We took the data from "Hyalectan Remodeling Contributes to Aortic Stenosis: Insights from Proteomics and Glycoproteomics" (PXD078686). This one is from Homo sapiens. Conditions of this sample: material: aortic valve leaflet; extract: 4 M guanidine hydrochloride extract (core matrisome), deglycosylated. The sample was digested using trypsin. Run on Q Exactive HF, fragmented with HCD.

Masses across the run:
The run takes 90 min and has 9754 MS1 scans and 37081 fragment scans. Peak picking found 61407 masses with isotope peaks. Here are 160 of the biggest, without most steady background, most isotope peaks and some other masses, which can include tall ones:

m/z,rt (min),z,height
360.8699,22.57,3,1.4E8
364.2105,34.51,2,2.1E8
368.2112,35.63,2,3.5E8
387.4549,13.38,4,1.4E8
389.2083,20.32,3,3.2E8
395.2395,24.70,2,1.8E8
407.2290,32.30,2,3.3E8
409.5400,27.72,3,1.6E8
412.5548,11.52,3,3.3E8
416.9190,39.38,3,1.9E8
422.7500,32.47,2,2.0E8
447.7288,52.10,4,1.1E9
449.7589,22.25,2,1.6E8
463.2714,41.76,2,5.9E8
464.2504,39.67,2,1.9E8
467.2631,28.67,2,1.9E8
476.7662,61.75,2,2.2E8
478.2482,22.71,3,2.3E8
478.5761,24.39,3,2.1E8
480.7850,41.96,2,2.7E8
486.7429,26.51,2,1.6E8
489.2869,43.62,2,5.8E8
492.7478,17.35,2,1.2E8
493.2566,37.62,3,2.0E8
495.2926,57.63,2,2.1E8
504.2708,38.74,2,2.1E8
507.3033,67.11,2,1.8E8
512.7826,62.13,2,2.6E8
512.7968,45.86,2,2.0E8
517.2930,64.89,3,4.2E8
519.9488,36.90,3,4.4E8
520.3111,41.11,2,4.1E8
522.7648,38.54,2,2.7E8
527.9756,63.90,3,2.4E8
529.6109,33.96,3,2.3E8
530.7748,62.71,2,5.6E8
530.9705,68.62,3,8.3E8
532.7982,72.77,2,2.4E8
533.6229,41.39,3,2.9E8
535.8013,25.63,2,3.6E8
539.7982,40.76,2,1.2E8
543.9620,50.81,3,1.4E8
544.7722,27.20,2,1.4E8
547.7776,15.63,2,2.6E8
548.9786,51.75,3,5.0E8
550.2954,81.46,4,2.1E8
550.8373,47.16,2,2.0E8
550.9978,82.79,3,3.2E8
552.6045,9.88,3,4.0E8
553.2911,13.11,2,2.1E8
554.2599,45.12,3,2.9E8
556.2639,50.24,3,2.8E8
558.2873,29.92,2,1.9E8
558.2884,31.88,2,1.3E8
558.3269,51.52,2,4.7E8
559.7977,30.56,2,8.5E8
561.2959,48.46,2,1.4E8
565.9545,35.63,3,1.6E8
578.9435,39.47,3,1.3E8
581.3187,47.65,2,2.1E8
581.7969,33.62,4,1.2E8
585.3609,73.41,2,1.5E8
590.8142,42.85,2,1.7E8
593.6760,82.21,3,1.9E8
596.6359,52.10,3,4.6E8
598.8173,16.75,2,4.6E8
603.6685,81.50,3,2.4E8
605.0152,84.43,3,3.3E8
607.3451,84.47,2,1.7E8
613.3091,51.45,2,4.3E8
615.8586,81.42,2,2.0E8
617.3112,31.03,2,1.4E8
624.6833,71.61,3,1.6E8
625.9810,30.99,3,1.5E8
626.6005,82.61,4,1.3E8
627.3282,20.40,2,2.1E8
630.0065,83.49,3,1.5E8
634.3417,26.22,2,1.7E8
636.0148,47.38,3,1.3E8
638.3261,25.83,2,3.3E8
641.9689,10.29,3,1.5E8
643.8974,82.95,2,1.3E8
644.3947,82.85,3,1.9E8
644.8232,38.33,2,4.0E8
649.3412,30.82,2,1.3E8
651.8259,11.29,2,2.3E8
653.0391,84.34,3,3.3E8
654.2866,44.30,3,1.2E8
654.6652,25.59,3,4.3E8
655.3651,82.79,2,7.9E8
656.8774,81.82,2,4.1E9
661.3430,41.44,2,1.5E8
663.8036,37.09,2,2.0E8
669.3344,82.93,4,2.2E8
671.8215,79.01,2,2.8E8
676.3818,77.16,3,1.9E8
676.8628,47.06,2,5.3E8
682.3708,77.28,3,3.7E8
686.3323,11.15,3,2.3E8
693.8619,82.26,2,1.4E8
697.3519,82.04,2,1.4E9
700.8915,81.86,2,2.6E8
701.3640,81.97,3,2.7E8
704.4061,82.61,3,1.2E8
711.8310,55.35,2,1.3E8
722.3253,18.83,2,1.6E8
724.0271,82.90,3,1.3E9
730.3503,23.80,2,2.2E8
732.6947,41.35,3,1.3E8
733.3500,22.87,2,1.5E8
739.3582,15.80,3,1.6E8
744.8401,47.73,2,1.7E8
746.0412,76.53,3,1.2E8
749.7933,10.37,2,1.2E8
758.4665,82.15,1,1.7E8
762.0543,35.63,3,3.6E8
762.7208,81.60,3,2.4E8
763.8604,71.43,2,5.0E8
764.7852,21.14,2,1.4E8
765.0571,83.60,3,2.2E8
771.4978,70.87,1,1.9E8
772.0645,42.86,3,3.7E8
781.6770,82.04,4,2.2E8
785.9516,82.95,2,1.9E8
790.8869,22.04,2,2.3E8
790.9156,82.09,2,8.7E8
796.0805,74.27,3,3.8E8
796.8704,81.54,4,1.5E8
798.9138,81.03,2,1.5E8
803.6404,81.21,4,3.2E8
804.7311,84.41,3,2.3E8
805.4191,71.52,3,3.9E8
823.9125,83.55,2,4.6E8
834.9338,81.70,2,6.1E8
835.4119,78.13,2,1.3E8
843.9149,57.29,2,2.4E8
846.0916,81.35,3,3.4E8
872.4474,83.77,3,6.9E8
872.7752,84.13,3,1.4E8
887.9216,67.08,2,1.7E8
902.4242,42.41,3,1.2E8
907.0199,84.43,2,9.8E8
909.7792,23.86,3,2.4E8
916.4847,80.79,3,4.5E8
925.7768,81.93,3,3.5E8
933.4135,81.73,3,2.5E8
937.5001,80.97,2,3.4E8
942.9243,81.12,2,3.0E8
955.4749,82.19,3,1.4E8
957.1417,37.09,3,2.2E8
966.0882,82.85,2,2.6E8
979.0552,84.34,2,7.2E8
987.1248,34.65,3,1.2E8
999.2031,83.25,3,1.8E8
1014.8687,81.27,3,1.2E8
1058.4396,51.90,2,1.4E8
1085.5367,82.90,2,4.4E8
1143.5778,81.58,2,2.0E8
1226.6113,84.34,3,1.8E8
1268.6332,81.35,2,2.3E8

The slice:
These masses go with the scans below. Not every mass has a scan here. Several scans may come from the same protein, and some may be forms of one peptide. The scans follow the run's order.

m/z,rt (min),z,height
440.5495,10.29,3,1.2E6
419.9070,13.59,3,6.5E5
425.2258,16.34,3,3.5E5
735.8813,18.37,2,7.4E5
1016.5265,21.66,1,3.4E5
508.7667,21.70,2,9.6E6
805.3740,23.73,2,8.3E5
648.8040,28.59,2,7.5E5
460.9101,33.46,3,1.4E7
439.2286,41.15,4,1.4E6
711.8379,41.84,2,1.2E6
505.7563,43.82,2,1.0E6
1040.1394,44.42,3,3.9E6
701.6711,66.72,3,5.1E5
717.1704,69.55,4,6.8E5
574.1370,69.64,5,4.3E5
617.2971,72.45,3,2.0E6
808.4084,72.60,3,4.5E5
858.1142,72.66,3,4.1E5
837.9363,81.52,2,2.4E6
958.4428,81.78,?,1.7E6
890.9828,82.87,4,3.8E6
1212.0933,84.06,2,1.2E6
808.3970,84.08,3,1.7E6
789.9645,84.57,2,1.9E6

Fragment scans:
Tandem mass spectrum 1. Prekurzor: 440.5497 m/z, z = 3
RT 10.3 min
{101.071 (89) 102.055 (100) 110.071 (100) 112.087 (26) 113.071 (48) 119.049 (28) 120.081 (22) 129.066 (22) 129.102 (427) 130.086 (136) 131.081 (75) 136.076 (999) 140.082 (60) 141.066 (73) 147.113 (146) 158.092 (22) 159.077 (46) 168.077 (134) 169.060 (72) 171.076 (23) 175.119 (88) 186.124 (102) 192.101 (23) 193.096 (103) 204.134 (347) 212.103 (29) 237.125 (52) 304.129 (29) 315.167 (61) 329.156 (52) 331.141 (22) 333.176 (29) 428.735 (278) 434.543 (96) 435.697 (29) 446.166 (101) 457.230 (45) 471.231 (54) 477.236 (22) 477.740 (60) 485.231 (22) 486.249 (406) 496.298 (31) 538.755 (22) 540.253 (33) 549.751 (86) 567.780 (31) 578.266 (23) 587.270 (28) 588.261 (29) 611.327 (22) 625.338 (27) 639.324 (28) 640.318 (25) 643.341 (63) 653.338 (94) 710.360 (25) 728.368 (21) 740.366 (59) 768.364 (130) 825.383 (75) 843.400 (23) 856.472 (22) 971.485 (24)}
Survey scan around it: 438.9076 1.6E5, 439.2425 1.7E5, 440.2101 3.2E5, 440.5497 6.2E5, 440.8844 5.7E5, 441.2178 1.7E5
Candidates:
- QGYN[Deamidated]GRPNVEGK - 0.99
Annotation: 101.071 = a1, 102.055 = imm E, 112.087 = imm R-NH3, 129.102 = y1-H2O, 130.086 = y1-NH3, 136.076 = imm Y, 147.113 = y1, 158.092 = a2, 168.077 = b2-H2O, 169.060 = b2-NH3, 186.124 = y2-H2O, 204.134 = y2, 212.103 = PN internal, 315.167 = y3-H2O, 329.156 = N[Deamidated]GR internal, 331.141 = b3-H2O, 333.176 = y3, 428.735 = y8(2+), 434.543 = parent-H2O(3+), 435.697 = b8-H2O(2+), 446.166 = b4-H2O, 477.740 = y9-NH3(2+), 485.231 = b9-H2O(2+), 486.249 = y9(2+), 549.751 = b10-H2O(2+), 567.780 = y10(2+), 578.266 = b11-H2O(2+), 587.270 = b11(2+), 643.341 = y6, 856.472 = y8, 971.485 = y9

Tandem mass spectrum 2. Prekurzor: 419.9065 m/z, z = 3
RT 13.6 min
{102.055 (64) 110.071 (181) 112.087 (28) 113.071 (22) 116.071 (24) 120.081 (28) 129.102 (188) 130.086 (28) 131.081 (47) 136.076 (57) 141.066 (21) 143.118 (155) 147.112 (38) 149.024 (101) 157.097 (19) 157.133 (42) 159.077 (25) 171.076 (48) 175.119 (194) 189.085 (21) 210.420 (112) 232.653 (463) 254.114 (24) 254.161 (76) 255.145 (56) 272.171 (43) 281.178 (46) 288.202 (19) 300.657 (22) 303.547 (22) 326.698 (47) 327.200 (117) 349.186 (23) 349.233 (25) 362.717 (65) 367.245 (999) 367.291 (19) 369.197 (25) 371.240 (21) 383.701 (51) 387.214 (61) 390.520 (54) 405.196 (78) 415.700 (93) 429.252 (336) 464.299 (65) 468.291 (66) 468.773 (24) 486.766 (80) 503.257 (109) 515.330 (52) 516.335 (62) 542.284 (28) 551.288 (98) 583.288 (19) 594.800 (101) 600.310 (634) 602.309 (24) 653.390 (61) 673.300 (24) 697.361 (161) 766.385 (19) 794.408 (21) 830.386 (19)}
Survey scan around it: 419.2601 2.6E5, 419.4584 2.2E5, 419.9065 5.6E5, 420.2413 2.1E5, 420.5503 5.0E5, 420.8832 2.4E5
Candidates:
- RPLPPPPGSSPR - 0.99
Annotation: 112.087 = imm R-NH3, 175.119 = y1, 232.653 = b4(2+), 254.161 = b2, 255.145 = y2-NH3, 272.171 = y2, 281.178 = b5(2+), 300.657 = y6(2+), 349.186 = y7(2+), 349.233 = b3-H2O, 367.245 = b3, 464.299 = b4, 503.257 = y5, 583.288 = y6-NH3, 600.310 = y6, 697.361 = y7, 794.408 = y8

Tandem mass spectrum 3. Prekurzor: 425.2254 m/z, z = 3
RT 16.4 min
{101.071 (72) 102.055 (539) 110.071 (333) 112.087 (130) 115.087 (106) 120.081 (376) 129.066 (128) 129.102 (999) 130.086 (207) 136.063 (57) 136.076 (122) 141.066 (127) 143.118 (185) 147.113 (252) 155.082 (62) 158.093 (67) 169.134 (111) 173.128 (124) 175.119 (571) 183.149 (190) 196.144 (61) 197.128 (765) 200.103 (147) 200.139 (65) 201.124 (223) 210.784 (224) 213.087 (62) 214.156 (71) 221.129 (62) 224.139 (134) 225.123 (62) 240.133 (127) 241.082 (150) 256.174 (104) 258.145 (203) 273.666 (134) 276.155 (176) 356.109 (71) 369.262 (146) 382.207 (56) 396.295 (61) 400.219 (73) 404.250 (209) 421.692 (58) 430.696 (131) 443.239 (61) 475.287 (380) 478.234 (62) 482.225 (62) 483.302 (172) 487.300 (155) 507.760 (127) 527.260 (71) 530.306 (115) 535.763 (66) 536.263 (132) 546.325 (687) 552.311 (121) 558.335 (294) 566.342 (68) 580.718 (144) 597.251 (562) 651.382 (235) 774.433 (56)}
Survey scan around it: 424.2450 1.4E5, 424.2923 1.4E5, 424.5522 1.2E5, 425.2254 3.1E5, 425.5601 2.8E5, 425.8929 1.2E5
Candidates:
- QLEEDIAAKEK - 0.99
Annotation: 101.071 = a1, 102.055 = imm E, 129.102 = y1-H2O, 130.086 = y1-NH3, 147.113 = y1, 214.156 = a2, 224.139 = b2-H2O, 225.123 = b2-NH3, 258.145 = y2-H2O, 273.666 = y5(2+), 276.155 = y2, 400.219 = AAKE internal, 404.250 = y3, 443.239 = y8-H2O(2+), 475.287 = y4, 482.225 = b4-H2O, 507.760 = y9-H2O(2+), 546.325 = y5, 597.251 = b5-H2O, 774.433 = y7

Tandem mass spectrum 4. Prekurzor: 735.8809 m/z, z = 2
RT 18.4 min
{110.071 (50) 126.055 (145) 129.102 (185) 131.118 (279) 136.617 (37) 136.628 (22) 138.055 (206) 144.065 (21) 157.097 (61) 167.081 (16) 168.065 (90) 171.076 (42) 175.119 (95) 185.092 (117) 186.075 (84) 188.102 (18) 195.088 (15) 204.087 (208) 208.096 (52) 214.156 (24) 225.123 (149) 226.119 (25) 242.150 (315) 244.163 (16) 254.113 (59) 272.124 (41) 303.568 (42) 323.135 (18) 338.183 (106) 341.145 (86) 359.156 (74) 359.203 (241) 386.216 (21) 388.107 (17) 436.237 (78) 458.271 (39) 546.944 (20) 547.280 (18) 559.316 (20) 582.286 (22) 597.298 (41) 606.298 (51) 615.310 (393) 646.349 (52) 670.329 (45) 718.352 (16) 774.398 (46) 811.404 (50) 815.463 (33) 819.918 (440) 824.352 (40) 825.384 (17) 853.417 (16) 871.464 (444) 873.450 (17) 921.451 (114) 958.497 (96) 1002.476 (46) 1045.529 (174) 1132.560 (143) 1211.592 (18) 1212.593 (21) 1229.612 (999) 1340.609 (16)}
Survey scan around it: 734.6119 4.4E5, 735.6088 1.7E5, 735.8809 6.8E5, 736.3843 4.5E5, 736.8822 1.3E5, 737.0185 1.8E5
Candidates:
- LQPSSSPQSTVPSR - 0.99
Annotation: 157.097 = PS-CO internal, 167.081 = PS-H2O internal, 175.119 = y1, 185.092 = PS internal, 214.156 = a2, 225.123 = b2-NH3, 226.119 = QP internal, 242.150 = b2, 254.113 = PSS-H2O internal, 272.124 = PSS internal, 359.156 = PSSS internal, 359.203 = y3, 436.237 = y8(2+), 458.271 = y4, 559.316 = y5, 582.286 = b6-H2O, 606.298 = y12-H2O(2+), 615.310 = y12(2+), 646.349 = y6, 670.329 = y13-H2O(2+), 871.464 = y8, 958.497 = y9, 1045.529 = y10, 1132.560 = y11, 1211.592 = y12-H2O, 1212.593 = y12-NH3, 1229.612 = y12

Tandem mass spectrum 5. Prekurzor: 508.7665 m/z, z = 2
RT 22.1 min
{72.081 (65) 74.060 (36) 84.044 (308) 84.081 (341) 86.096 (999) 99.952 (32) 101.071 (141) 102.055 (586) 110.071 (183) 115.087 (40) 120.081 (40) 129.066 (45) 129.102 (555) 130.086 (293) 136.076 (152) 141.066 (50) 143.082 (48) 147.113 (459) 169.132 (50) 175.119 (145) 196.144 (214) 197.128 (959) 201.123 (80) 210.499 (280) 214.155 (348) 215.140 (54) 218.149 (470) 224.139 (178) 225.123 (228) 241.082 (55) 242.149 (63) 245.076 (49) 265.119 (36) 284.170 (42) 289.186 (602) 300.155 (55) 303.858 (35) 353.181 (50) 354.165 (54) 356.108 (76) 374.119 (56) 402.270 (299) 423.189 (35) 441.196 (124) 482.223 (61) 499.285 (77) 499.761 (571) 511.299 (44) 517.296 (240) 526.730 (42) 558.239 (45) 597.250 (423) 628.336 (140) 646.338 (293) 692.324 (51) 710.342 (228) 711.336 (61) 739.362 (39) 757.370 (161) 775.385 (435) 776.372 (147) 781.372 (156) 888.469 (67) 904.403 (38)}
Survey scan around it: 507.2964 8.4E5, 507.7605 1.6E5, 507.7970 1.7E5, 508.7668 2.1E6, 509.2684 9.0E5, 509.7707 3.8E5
Relative to scan 3, this peptide measures about 257.14 Da lighter. The peaks in common include that scan's y1. Moved by the same mass: that scan's y4 to 218.149 (y2 here), y5 to 289.186 (y3 here), y7 to 517.296 (y5 here).
Candidates:
- QLEEDIAAK - 0.99
Annotation: 84.044 = imm E-H2O, 84.081 = imm K-NH3, 86.096 = imm L/I, 101.071 = a1, 102.055 = imm E, 115.087 = AA-CO internal, 129.102 = y1-H2O, 130.086 = y1-NH3, 143.082 = AA internal, 147.113 = y1, 201.123 = y2-NH3, 214.155 = a2, 218.149 = y2, 224.139 = b2-H2O, 225.123 = b2-NH3, 242.149 = b2, 245.076 = ED internal, 289.186 = y3, 300.155 = DIA internal, 353.181 = b3-H2O, 354.165 = b3-NH3, 356.108 = EED-H2O internal, 374.119 = EED internal, 402.270 = y4, 482.223 = b4-H2O, 499.285 = y5-H2O, 499.761 = parent-H2O(2+), 517.296 = y5, 597.250 = b5-H2O, 646.338 = y6, 757.370 = y7-H2O, 775.385 = y7, 781.372 = b7-H2O, 888.469 = y8

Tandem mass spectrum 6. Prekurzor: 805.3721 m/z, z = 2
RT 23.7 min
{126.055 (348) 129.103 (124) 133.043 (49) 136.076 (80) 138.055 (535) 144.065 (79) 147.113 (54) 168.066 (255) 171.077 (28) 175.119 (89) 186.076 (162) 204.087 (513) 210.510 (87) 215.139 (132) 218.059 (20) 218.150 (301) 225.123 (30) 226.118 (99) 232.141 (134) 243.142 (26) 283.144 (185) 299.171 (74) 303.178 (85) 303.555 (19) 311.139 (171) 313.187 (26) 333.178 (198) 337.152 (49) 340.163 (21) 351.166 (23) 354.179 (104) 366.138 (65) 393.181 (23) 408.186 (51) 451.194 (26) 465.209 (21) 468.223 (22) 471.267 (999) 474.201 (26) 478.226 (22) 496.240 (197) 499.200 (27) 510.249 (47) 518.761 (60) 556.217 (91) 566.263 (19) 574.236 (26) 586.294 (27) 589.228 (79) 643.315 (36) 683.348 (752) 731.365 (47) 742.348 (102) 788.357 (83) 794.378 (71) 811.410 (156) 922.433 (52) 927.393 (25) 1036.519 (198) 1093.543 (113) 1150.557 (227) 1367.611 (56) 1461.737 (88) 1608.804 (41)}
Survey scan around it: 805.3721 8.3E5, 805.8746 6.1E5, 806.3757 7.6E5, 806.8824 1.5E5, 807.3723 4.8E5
Candidates:
- ELGC[Carbamidomethyl]GGPQQPDPAAGR - 0.99
Annotation: 133.043 = imm C(cam), 175.119 = y1, 215.139 = a2, 218.059 = GC[Carbamidomethyl] internal, 225.123 = b2-H2O, 226.118 = PQ internal, 232.141 = y2, 303.178 = y3, 340.163 = GGPQ internal, 354.179 = PQQ internal, 471.267 = y5, 499.200 = b5-H2O, 510.249 = y10-NH3(2+), 518.761 = y10(2+), 556.217 = b6-H2O, 574.236 = b6, 586.294 = y6, 683.348 = y7, 794.378 = y8-NH3, 811.410 = y8, 922.433 = y9-NH3, 927.393 = b9, 1036.519 = y10, 1093.543 = y11, 1150.557 = y12, 1367.611 = y14

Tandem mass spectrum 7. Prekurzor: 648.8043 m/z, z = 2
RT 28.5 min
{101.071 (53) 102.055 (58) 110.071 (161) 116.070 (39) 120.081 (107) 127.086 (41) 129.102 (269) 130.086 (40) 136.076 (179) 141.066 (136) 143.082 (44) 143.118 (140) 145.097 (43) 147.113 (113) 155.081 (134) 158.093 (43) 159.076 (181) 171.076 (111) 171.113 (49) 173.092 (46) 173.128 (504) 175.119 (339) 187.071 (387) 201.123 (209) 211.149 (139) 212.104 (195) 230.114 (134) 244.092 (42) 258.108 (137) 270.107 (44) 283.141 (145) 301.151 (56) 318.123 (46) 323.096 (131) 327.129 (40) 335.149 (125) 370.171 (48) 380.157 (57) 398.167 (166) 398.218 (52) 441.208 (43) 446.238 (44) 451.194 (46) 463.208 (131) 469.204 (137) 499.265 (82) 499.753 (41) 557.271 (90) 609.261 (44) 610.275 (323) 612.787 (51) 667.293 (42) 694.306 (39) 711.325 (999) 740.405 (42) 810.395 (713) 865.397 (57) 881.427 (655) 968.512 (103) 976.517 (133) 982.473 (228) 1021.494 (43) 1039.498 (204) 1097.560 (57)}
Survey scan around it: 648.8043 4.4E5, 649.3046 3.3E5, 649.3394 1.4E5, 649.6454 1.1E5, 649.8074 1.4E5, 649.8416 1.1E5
Candidates:
- ADAGTAVTFQC[Carbamidomethyl]R - 0.99
Annotation: 101.071 = imm Q, 120.081 = imm F, 143.118 = AV-CO internal, 145.097 = TA-CO internal, 155.081 = TA-H2O internal, 158.093 = y1-NH3, 159.076 = a2, 171.113 = AV internal, 173.092 = TA internal, 175.119 = y1, 187.071 = b2, 230.114 = a3, 244.092 = DAG internal, 258.108 = b3, 301.151 = AGTA internal, 318.123 = y2-NH3, 335.149 = y2, 398.167 = b5-H2O, 463.208 = y3, 469.204 = b6-H2O, 610.275 = y4, 711.325 = y5, 810.395 = y6, 881.427 = y7, 982.473 = y8, 1021.494 = y9-H2O, 1039.498 = y9
Probably mixed in: SLEDLQLTHNK (2+), giving 147.113 = y1, 201.123 = b2, 499.265 = y4, 740.405 = y6, 968.512 = y8, 1097.560 = y9

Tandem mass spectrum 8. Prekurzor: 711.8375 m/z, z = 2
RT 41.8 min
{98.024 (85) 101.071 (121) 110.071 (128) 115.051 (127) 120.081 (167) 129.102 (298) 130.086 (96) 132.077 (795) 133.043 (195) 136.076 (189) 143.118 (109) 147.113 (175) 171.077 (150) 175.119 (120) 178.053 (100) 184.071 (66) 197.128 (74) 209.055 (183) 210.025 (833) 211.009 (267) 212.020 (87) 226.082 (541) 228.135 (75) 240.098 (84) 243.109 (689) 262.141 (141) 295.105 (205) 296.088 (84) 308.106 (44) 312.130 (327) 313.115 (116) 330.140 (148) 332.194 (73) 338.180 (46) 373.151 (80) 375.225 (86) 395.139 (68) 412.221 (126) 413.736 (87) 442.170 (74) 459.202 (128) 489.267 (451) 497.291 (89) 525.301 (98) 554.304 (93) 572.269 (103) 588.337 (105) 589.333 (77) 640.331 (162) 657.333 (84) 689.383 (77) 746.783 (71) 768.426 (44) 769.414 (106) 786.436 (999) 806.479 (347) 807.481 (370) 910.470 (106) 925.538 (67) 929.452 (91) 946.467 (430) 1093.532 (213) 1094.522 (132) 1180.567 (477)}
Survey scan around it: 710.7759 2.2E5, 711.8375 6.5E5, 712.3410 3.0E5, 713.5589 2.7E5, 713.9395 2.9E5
Candidates:
- NQSFC[Carbamidomethyl]PTVNLDK - 0.99
Annotation: 101.071 = imm Q, 120.081 = imm F, 129.102 = y1-H2O, 130.086 = y1-NH3, 133.043 = imm C(cam), 147.113 = y1, 226.082 = b2-NH3, 228.135 = NL internal, 243.109 = b2, 262.141 = y2, 308.106 = FC[Carbamidomethyl] internal, 312.130 = b3-H2O, 313.115 = b3-NH3, 330.140 = b3, 375.225 = y3, 395.139 = SFC[Carbamidomethyl] internal, 412.221 = PTVN internal, 459.202 = b4-H2O, 489.267 = y4, 525.301 = PTVNL internal, 588.337 = y5, 640.331 = PTVNLD internal, 689.383 = y6, 768.426 = y7-H2O, 769.414 = y7-NH3, 786.436 = y7, 946.467 = y8, 1093.532 = y9, 1180.567 = y10

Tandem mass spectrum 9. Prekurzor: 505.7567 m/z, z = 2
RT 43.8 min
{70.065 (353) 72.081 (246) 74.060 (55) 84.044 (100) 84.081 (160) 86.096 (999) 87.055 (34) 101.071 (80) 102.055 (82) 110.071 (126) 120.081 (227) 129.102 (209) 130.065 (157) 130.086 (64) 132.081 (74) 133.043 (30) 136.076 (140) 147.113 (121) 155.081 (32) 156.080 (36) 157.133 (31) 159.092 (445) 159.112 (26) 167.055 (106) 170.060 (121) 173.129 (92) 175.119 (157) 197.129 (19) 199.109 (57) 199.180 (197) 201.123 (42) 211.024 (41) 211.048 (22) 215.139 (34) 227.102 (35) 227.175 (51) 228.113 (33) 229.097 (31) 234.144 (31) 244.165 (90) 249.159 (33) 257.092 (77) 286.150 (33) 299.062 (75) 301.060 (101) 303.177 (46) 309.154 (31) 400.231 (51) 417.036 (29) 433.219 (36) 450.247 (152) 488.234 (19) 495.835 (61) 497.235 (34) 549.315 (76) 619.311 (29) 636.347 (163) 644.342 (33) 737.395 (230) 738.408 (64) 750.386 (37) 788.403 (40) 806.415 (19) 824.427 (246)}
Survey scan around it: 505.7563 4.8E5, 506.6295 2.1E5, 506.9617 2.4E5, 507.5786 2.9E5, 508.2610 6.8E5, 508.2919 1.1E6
Candidates:
- WSTSVFQR - 0.99
Annotation: 72.081 = imm V, 74.060 = imm T, 84.044 = imm Q-NH3, 101.071 = imm Q, 120.081 = imm F, 159.092 = imm W, 175.119 = y1, 286.150 = y2-NH3, 303.177 = y2, 433.219 = y3-NH3, 450.247 = y3, 549.315 = y4, 636.347 = y5, 737.395 = y6, 806.415 = y7-H2O, 824.427 = y7

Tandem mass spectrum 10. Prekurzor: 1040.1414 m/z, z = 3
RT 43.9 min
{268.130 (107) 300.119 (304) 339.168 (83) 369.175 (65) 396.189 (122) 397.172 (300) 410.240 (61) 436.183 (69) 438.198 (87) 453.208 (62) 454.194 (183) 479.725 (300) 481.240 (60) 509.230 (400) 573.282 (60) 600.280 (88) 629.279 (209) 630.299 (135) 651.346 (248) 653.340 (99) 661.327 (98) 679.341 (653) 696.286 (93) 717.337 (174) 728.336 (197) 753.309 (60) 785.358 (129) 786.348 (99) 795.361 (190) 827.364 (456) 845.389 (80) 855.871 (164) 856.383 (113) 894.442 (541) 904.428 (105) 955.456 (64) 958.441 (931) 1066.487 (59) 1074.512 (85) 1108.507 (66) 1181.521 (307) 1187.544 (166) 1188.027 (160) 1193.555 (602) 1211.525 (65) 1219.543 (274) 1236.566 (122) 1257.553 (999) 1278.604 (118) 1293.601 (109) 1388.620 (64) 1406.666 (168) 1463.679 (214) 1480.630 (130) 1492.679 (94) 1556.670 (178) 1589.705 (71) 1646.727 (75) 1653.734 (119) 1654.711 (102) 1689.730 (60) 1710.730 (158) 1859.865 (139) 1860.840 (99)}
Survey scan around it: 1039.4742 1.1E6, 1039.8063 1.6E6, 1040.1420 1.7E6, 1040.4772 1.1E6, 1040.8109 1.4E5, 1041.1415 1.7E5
Candidates:
- M[Oxidation]KIGSGFLSGGGGTGSSGGSGSGGGGSGGGGGGGSSGRR - 0.35
Annotation: 481.240 = y12(2+), 904.428 = y11, 1219.543 = y16

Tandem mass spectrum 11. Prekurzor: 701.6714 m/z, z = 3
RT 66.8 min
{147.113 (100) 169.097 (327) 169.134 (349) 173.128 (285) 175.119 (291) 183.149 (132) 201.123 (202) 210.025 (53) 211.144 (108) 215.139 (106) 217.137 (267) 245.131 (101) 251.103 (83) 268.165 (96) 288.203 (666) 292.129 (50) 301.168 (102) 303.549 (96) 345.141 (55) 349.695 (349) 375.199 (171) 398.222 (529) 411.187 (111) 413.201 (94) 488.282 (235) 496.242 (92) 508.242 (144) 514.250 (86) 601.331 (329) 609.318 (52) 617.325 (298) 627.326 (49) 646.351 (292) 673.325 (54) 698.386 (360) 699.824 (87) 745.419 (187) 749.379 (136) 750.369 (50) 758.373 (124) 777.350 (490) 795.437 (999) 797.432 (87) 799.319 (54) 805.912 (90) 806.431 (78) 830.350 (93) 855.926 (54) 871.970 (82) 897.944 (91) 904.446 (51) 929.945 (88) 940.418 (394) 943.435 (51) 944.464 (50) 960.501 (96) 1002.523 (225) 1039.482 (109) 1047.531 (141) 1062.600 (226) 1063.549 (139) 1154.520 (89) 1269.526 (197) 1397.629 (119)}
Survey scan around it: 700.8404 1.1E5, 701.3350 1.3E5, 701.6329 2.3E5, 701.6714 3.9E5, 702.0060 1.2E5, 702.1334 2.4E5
Candidates:
- LMM[Oxidation]SLLKDDVYC[Carbamidomethyl]ELAER at M+1 - 0.95
Annotation: 175.119 = y1, 217.137 = a2, 245.131 = b2, 375.199 = y3, 488.282 = y4, 617.325 = y5, 777.350 = y6, 855.926 = y14(2+), 940.418 = y7, 1039.482 = y8, 1154.520 = y9, 1269.526 = y10, 1397.629 = y11

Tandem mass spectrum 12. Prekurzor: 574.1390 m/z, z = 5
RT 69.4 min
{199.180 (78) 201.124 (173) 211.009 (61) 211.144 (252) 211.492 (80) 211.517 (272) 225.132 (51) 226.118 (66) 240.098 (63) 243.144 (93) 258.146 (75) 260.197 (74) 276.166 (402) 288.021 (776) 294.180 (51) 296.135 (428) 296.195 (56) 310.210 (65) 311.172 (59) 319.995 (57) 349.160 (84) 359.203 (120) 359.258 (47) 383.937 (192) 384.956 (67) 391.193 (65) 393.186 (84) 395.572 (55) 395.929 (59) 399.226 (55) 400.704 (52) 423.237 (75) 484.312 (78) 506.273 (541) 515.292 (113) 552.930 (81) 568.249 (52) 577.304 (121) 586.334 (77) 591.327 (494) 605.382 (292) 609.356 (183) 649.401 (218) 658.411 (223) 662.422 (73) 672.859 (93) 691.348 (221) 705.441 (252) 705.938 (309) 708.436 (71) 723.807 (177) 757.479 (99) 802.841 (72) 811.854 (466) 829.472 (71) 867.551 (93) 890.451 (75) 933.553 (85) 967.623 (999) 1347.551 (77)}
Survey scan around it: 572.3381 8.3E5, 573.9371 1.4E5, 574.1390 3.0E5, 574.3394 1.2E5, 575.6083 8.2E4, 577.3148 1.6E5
Candidates:
- HGTPLANAQDKPILSLGGKPLVGLEVIK at M+1 - 0.90
Annotation: 243.144 = GGK internal, 258.146 = SLG internal, 260.197 = y2, 296.135 = b3, 310.210 = PLV internal, 393.186 = b4, 399.226 = VGLE internal, 484.312 = y9(2+), 506.273 = b5, 577.304 = b6, 605.382 = y12(2+), 609.356 = PLVGLE internal, 658.411 = y6, 691.348 = b7, 705.441 = y14(2+), 705.938 = y14(2+) M+1, 757.479 = y7, 890.451 = b9, 967.623 = y9

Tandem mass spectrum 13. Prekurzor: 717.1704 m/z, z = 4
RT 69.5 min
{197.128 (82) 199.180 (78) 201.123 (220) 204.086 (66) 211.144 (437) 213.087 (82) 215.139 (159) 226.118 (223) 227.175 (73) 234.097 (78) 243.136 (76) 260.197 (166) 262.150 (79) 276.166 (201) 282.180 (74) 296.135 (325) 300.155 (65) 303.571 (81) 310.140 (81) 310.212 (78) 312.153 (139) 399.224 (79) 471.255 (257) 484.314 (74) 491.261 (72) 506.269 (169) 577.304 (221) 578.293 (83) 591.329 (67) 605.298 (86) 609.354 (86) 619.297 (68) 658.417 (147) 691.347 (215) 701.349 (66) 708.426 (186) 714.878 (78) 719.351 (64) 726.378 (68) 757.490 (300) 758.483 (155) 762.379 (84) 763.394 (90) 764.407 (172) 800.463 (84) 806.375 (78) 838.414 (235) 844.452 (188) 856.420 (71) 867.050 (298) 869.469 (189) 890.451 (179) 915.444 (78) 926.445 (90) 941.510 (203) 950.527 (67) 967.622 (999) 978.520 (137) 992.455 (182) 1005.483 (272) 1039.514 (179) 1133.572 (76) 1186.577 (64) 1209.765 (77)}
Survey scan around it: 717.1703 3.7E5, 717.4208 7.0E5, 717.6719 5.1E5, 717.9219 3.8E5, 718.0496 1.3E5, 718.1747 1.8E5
Candidates:
- HGTPLANAQDKPILSLGGKPLVGLEVIK - 0.90
Annotation: 199.180 = IL-CO internal, 201.123 = LS internal, 211.144 = PL internal, 215.139 = LE-CO internal, 227.175 = IL internal, 243.136 = LE internal, 260.197 = y2, 282.180 = PLA internal, 296.135 = b3, 300.155 = GLE internal, 310.212 = PLV internal, 399.224 = VGLE internal, 484.314 = y9(2+), 506.269 = b5, 577.304 = b6, 658.417 = y6, 691.347 = b7, 757.490 = y7, 762.379 = b8, 867.050 = y17(2+), 890.451 = b9, 941.510 = b19-NH3(2+), 967.622 = y9, 1005.483 = b10, 1133.572 = b11, 1209.765 = y12

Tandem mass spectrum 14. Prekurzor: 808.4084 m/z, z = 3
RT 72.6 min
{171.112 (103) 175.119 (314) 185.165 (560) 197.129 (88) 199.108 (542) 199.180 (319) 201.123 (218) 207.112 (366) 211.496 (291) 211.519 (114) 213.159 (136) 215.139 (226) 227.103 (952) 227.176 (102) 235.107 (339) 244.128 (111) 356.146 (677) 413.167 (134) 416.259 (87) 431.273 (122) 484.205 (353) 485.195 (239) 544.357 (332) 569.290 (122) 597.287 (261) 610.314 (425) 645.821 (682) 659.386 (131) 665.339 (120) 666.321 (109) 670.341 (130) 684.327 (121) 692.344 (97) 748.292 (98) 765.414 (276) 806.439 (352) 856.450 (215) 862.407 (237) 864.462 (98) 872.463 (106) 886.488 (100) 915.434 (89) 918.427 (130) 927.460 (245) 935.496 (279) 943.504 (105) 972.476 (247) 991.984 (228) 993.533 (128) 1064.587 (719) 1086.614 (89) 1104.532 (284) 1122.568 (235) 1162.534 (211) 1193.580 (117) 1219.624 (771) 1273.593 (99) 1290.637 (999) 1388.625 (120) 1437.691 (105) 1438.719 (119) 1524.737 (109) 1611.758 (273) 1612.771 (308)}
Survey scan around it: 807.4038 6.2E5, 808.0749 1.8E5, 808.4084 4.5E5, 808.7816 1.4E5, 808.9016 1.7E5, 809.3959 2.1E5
Candidates:
- VIPEEGAISSFPEEEFDLAGRK at M+3 - 0.99
Annotation: 185.165 = a2, 213.159 = b2, 356.146 = PEE internal, 413.167 = PEEG internal, 431.273 = y4, 484.205 = PEEGA internal, 544.357 = y5, 597.287 = y10(2+), 645.821 = y11(2+), 659.386 = y6, 806.439 = y7, 918.427 = y17-NH3(2+), 935.496 = y8, 1104.532 = y20(2+), 1193.580 = y10, 1273.593 = y11-NH3, 1290.637 = y11, 1437.691 = y12, 1524.737 = y13, 1611.758 = y14, 1612.771 = y14 M+1

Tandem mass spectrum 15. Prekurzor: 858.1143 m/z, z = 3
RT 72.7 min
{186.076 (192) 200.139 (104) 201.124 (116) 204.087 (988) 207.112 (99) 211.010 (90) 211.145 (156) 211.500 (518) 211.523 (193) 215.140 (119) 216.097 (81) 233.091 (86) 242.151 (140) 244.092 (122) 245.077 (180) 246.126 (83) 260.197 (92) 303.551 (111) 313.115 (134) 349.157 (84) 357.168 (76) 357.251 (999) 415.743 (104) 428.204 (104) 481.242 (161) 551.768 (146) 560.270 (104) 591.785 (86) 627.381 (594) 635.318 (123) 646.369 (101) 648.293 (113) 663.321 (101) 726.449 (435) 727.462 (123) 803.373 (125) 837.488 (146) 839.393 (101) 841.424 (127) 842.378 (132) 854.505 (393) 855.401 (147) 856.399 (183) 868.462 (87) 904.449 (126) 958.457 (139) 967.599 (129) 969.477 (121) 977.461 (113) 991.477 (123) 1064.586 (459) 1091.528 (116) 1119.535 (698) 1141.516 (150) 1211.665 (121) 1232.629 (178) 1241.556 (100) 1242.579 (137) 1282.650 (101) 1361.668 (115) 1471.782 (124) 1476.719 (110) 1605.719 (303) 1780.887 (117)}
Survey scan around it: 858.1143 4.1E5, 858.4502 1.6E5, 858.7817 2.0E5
Candidates:
- YDLSRPTASQLEDELQVGNVPLK - 0.99
Annotation: 201.124 = LS internal, 211.145 = PL internal, 216.097 = SQ internal, 242.151 = QL internal, 245.077 = ED internal, 260.197 = y2, 357.251 = y3, 551.768 = b10-NH3(2+), 560.270 = b10(2+), 627.381 = y6, 635.318 = b5, 726.449 = y7, 803.373 = b14(2+), 837.488 = y8-NH3, 854.505 = y8, 904.449 = b8, 967.599 = y9, 991.477 = b9, 1119.535 = b10, 1211.665 = y11, 1232.629 = b11, 1361.668 = b12, 1476.719 = b13, 1605.719 = b14

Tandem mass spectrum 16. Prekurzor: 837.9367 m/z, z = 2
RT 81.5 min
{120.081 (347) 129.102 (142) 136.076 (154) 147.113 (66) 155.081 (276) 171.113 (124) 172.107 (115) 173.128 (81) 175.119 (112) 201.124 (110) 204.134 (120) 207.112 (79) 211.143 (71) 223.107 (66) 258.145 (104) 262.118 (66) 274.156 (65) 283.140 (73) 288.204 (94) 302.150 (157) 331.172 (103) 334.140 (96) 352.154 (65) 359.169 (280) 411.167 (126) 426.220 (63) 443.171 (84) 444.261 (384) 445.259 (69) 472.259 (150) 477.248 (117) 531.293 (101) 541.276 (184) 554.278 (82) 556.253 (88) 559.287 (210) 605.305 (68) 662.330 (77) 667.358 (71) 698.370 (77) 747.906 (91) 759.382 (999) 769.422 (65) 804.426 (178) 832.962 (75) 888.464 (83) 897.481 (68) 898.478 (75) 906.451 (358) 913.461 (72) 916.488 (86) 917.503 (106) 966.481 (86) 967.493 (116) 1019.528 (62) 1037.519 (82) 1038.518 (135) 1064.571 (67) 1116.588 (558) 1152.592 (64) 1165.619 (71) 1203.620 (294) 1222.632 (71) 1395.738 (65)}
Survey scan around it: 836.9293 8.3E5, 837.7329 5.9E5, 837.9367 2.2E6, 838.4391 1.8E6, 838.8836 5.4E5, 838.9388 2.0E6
Candidates:
- PGFGLSPIFPGGAC[Carbamidomethyl]LGK - 0.90
Annotation: 120.081 = imm F, 129.102 = y1-H2O, 147.113 = y1, 155.081 = b2, 171.113 = GL internal, 173.128 = LS-CO internal, 201.124 = LS internal, 204.134 = y2, 211.143 = PI internal, 258.145 = GLS internal, 262.118 = GFG internal, 274.156 = a3, 283.140 = PGGA internal, 302.150 = b3, 359.169 = b4, 443.171 = PGGAC[Carbamidomethyl] internal, 444.261 = a5, 472.259 = b5, 477.248 = y4, 531.293 = a6, 541.276 = b6-H2O, 556.253 = PGGAC[Carbamidomethyl]L internal, 559.287 = b6, 605.305 = y6, 662.330 = y7, 759.382 = y8, 769.422 = b8, 898.478 = b9-H2O, 906.451 = y9, 916.488 = b9, 1019.528 = y10, 1116.588 = y11, 1203.620 = y12

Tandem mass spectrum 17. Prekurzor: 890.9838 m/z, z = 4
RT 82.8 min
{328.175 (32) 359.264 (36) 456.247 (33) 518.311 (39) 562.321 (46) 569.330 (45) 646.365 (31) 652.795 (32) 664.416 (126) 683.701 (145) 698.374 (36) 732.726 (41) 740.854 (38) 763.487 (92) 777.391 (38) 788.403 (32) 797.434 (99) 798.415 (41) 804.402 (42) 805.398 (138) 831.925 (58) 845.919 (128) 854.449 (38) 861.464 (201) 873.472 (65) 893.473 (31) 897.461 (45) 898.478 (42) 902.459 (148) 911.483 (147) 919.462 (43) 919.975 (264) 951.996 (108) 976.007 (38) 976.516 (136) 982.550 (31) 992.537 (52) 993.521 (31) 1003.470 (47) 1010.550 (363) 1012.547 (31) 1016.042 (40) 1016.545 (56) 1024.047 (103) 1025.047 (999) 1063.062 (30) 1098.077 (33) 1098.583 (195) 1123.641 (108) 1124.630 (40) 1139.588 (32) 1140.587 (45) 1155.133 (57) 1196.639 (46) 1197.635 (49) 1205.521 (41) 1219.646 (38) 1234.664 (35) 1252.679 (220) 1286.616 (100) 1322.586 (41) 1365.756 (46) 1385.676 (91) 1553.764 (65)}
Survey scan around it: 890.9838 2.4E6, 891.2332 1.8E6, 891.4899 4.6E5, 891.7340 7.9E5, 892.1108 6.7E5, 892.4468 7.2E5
Candidates:
- LLGVGEEVGGVLELFPIN[Deamidated]GSSVVEREDVPAHLVK at M+2 - 0.90
Annotation: 359.264 = y3, 518.311 = PAHLV internal, 569.330 = b6, 664.416 = y6, 698.374 = b7, 763.487 = y7, 797.434 = b8, 854.449 = b9, 861.464 = y16(2+), 893.473 = b10-H2O, 911.483 = b10, 992.537 = b11-H2O, 1010.550 = b11, 1024.047 = y19(2+), 1123.641 = b12, 1234.664 = b13-H2O, 1252.679 = b13, 1365.756 = b14

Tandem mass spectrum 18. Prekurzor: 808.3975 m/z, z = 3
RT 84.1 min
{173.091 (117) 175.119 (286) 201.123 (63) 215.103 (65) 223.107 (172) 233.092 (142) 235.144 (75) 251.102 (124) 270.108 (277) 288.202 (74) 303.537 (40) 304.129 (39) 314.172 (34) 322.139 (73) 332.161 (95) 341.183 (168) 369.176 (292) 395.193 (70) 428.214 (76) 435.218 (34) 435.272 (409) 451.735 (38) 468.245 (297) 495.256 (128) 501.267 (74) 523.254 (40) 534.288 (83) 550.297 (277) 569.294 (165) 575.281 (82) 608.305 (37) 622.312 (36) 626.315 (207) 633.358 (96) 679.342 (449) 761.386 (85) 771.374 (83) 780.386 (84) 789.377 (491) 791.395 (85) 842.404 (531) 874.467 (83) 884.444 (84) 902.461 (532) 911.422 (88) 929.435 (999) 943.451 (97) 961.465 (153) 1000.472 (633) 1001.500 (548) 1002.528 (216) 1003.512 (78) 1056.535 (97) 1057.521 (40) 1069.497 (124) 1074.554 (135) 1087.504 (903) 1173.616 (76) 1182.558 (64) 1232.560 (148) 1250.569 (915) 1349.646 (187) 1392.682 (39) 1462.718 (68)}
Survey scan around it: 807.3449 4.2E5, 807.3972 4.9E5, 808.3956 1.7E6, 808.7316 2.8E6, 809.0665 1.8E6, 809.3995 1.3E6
Candidates:
- ATPGDVVTGYLVYSASYEDFIR - 0.99
Annotation: 173.091 = b2, 175.119 = y1, 201.123 = VT internal, 215.103 = DV internal, 223.107 = YS-CO internal, 233.092 = YS-H2O internal, 251.102 = YS internal, 270.108 = PGD internal, 288.202 = y2, 304.129 = TGY-H2O internal, 314.172 = DVV internal, 322.139 = TGY internal, 369.176 = PGDV internal, 435.272 = y3, 468.245 = PGDVV internal, 523.254 = b6-H2O, 550.297 = y4, 569.294 = PGDVVT internal, 622.312 = b7-H2O, 679.342 = y5, 780.386 = b9-H2O, 842.404 = y6, 911.422 = y7-H2O, 929.435 = y7, 943.451 = b10-H2O, 961.465 = b10, 1000.472 = y8, 1056.535 = b11-H2O, 1069.497 = y9-H2O, 1074.554 = b11, 1087.504 = y9, 1173.616 = b12, 1232.560 = y10-H2O, 1250.569 = y10, 1349.646 = y11, 1462.718 = y12

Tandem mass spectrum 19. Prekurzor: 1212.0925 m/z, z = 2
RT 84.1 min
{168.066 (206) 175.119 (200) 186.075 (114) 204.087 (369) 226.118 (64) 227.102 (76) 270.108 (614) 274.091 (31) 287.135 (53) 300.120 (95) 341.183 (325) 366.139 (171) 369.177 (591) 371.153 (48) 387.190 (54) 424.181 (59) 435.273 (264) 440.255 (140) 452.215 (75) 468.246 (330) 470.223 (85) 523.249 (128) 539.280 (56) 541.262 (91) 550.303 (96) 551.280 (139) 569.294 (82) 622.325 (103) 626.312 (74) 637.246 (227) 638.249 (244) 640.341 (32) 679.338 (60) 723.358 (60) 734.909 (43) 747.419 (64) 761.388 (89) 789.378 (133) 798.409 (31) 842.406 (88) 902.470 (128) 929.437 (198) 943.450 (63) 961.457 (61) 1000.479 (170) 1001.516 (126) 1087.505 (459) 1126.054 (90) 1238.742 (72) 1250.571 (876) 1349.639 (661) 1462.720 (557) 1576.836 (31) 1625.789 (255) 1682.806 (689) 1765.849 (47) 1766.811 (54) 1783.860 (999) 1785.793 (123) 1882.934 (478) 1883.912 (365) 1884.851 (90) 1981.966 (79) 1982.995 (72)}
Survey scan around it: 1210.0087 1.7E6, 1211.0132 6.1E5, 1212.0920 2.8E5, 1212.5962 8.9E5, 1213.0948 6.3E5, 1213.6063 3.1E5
The same neutral mass as scan 18, at another charge and at about the same time. Shared peaks include scan 18's y5, y6, y7, y8, y9, y10, y11 and y12.
Candidates:
- ATPGDVVTGYLVYSASYEDFIR - 0.99
Annotation: 175.119 = y1, 270.108 = PGD internal, 369.177 = PGDV internal, 424.181 = b5-H2O, 435.273 = y3, 468.246 = PGDVV internal, 523.249 = b6-H2O, 541.262 = b6, 550.303 = y4, 569.294 = PGDVVT internal, 622.325 = b7-H2O, 640.341 = b7, 679.338 = y5, 723.358 = b8-H2O, 798.409 = b9, 842.406 = y6, 929.437 = y7, 943.450 = b10-H2O, 961.457 = b10, 1000.479 = y8, 1087.505 = y9, 1126.054 = y20(2+), 1250.571 = y10, 1349.639 = y11, 1462.720 = y12, 1625.789 = y13, 1682.806 = y14, 1765.849 = y15-H2O, 1766.811 = y15-NH3, 1783.860 = y15, 1882.934 = y16, 1981.966 = y17

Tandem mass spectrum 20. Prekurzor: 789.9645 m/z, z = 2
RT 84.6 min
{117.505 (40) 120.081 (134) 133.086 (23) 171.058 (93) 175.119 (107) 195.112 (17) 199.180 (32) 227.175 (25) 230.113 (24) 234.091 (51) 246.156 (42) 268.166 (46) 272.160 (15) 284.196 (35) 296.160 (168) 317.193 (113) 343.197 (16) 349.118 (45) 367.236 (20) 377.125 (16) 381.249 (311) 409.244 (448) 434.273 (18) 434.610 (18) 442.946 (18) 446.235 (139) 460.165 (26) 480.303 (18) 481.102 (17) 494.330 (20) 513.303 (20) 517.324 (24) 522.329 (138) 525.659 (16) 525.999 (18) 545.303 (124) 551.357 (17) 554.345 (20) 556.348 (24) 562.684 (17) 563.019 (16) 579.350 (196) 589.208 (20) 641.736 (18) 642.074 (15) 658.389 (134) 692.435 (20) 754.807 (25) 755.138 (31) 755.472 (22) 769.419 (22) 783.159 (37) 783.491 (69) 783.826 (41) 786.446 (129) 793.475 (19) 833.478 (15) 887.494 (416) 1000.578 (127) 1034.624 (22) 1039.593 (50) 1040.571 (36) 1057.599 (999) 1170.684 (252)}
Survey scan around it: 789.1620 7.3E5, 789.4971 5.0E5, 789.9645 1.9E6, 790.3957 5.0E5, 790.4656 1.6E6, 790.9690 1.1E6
Candidates:
- [Gln->pyro-Glu]-QALLLGLTQLVEAAR - 0.99
Annotation: 175.119 = y1, 199.180 = LL-CO internal, 227.175 = LL internal, 230.113 = TQ internal, 246.156 = y2, 268.166 = a3, 272.160 = GLT internal, 284.196 = LLG internal, 296.160 = b3, 317.193 = y3, 343.197 = LTQ internal, 381.249 = a4, 409.244 = b4, 446.235 = y4, 494.330 = a5, 522.329 = b5, 545.303 = y5, 551.357 = a6, 579.350 = b6, 658.389 = y6, 692.435 = b7, 769.419 = y7-NH3, 786.446 = y7, 793.475 = b8, 887.494 = y8, 1000.578 = y9, 1034.624 = b10, 1039.593 = y10-H2O, 1040.571 = y10-NH3, 1057.599 = y10, 1170.684 = y11

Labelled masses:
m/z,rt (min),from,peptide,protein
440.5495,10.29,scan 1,QGYN[Deamidated]GRPNVEGK,FNDC1
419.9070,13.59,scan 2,RPLPPPPGSSPR,FNDC1
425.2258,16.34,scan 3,QLEEDIAAKEK,TPM1
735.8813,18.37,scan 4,LQPSSSPQSTVPSR,FNDC1
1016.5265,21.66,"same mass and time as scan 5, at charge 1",QLEEDIAAK,TPM1
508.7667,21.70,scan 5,QLEEDIAAK,TPM1
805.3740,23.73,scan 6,ELGC[Carbamidomethyl]GGPQQPDPAAGR,SSC5D
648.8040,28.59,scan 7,ADAGTAVTFQC[Carbamidomethyl]R,CILP2
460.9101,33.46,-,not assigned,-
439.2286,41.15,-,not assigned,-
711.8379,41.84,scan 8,NQSFC[Carbamidomethyl]PTVNLDK,RPL27A
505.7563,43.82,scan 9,WSTSVFQR,FNDC1
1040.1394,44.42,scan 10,M[Oxidation]KIGSGFLSGGGGTGSSGGSGSGGGGSGGGGGGGSSGRR (only a guess),-
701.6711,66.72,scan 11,LMM[Oxidation]SLLKDDVYC[Carbamidomethyl]ELAER at M+1,CCDC80
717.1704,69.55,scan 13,HGTPLANAQDKPILSLGGKPLVGLEVIK,FNDC1
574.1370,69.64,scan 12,HGTPLANAQDKPILSLGGKPLVGLEVIK at M+1,FNDC1
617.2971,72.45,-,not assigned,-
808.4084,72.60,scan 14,VIPEEGAISSFPEEEFDLAGRK at M+3,FNDC1
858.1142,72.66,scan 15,YDLSRPTASQLEDELQVGNVPLK,CCDC80
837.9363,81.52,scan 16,PGFGLSPIFPGGAC[Carbamidomethyl]LGK,-
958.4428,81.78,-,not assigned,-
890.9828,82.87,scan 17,LLGVGEEVGGVLELFPIN[Deamidated]GSSVVEREDVPAHLVK at M+2,CCDC80
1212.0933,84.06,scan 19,ATPGDVVTGYLVYSASYEDFIR,FNDC1
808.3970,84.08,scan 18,ATPGDVVTGYLVYSASYEDFIR,FNDC1
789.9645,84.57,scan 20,[Gln->pyro-Glu]-QALLLGLTQLVEAAR,SSC5D

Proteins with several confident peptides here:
- Scans 1, 2, 4, 9, 12, 13, 14, 18 and 19: 7 peptides of Fibronectin type III domain-containing protein 1 (FNDC1, Q4ZHG4). These scans cover residues 346-353, 843-856, 1242-1253, 1322-1333, 1414-1441, 1587-1608 and 1681-1702 of its 1894 residues.
- Scans 3 and 5: 2 peptides of Isoform 6 of Tropomyosin alpha-1 chain (TPM1, P09493-6). These scans cover residues 38-48 of its 284 residues.
- Scans 6 and 20: 2 peptides of Soluble scavenger receptor cysteine-rich domain-containing protein SSC5D (SSC5D, A1L4H1). These scans cover residues 507-522 and 1519-1533 of its 1573 residues.
- Scans 11, 15 and 17: 3 peptides of Coiled-coil domain-containing protein 80 (CCDC80, Q76M96). These scans cover residues 166-182, 510-532 and 818-851 of its 950 residues.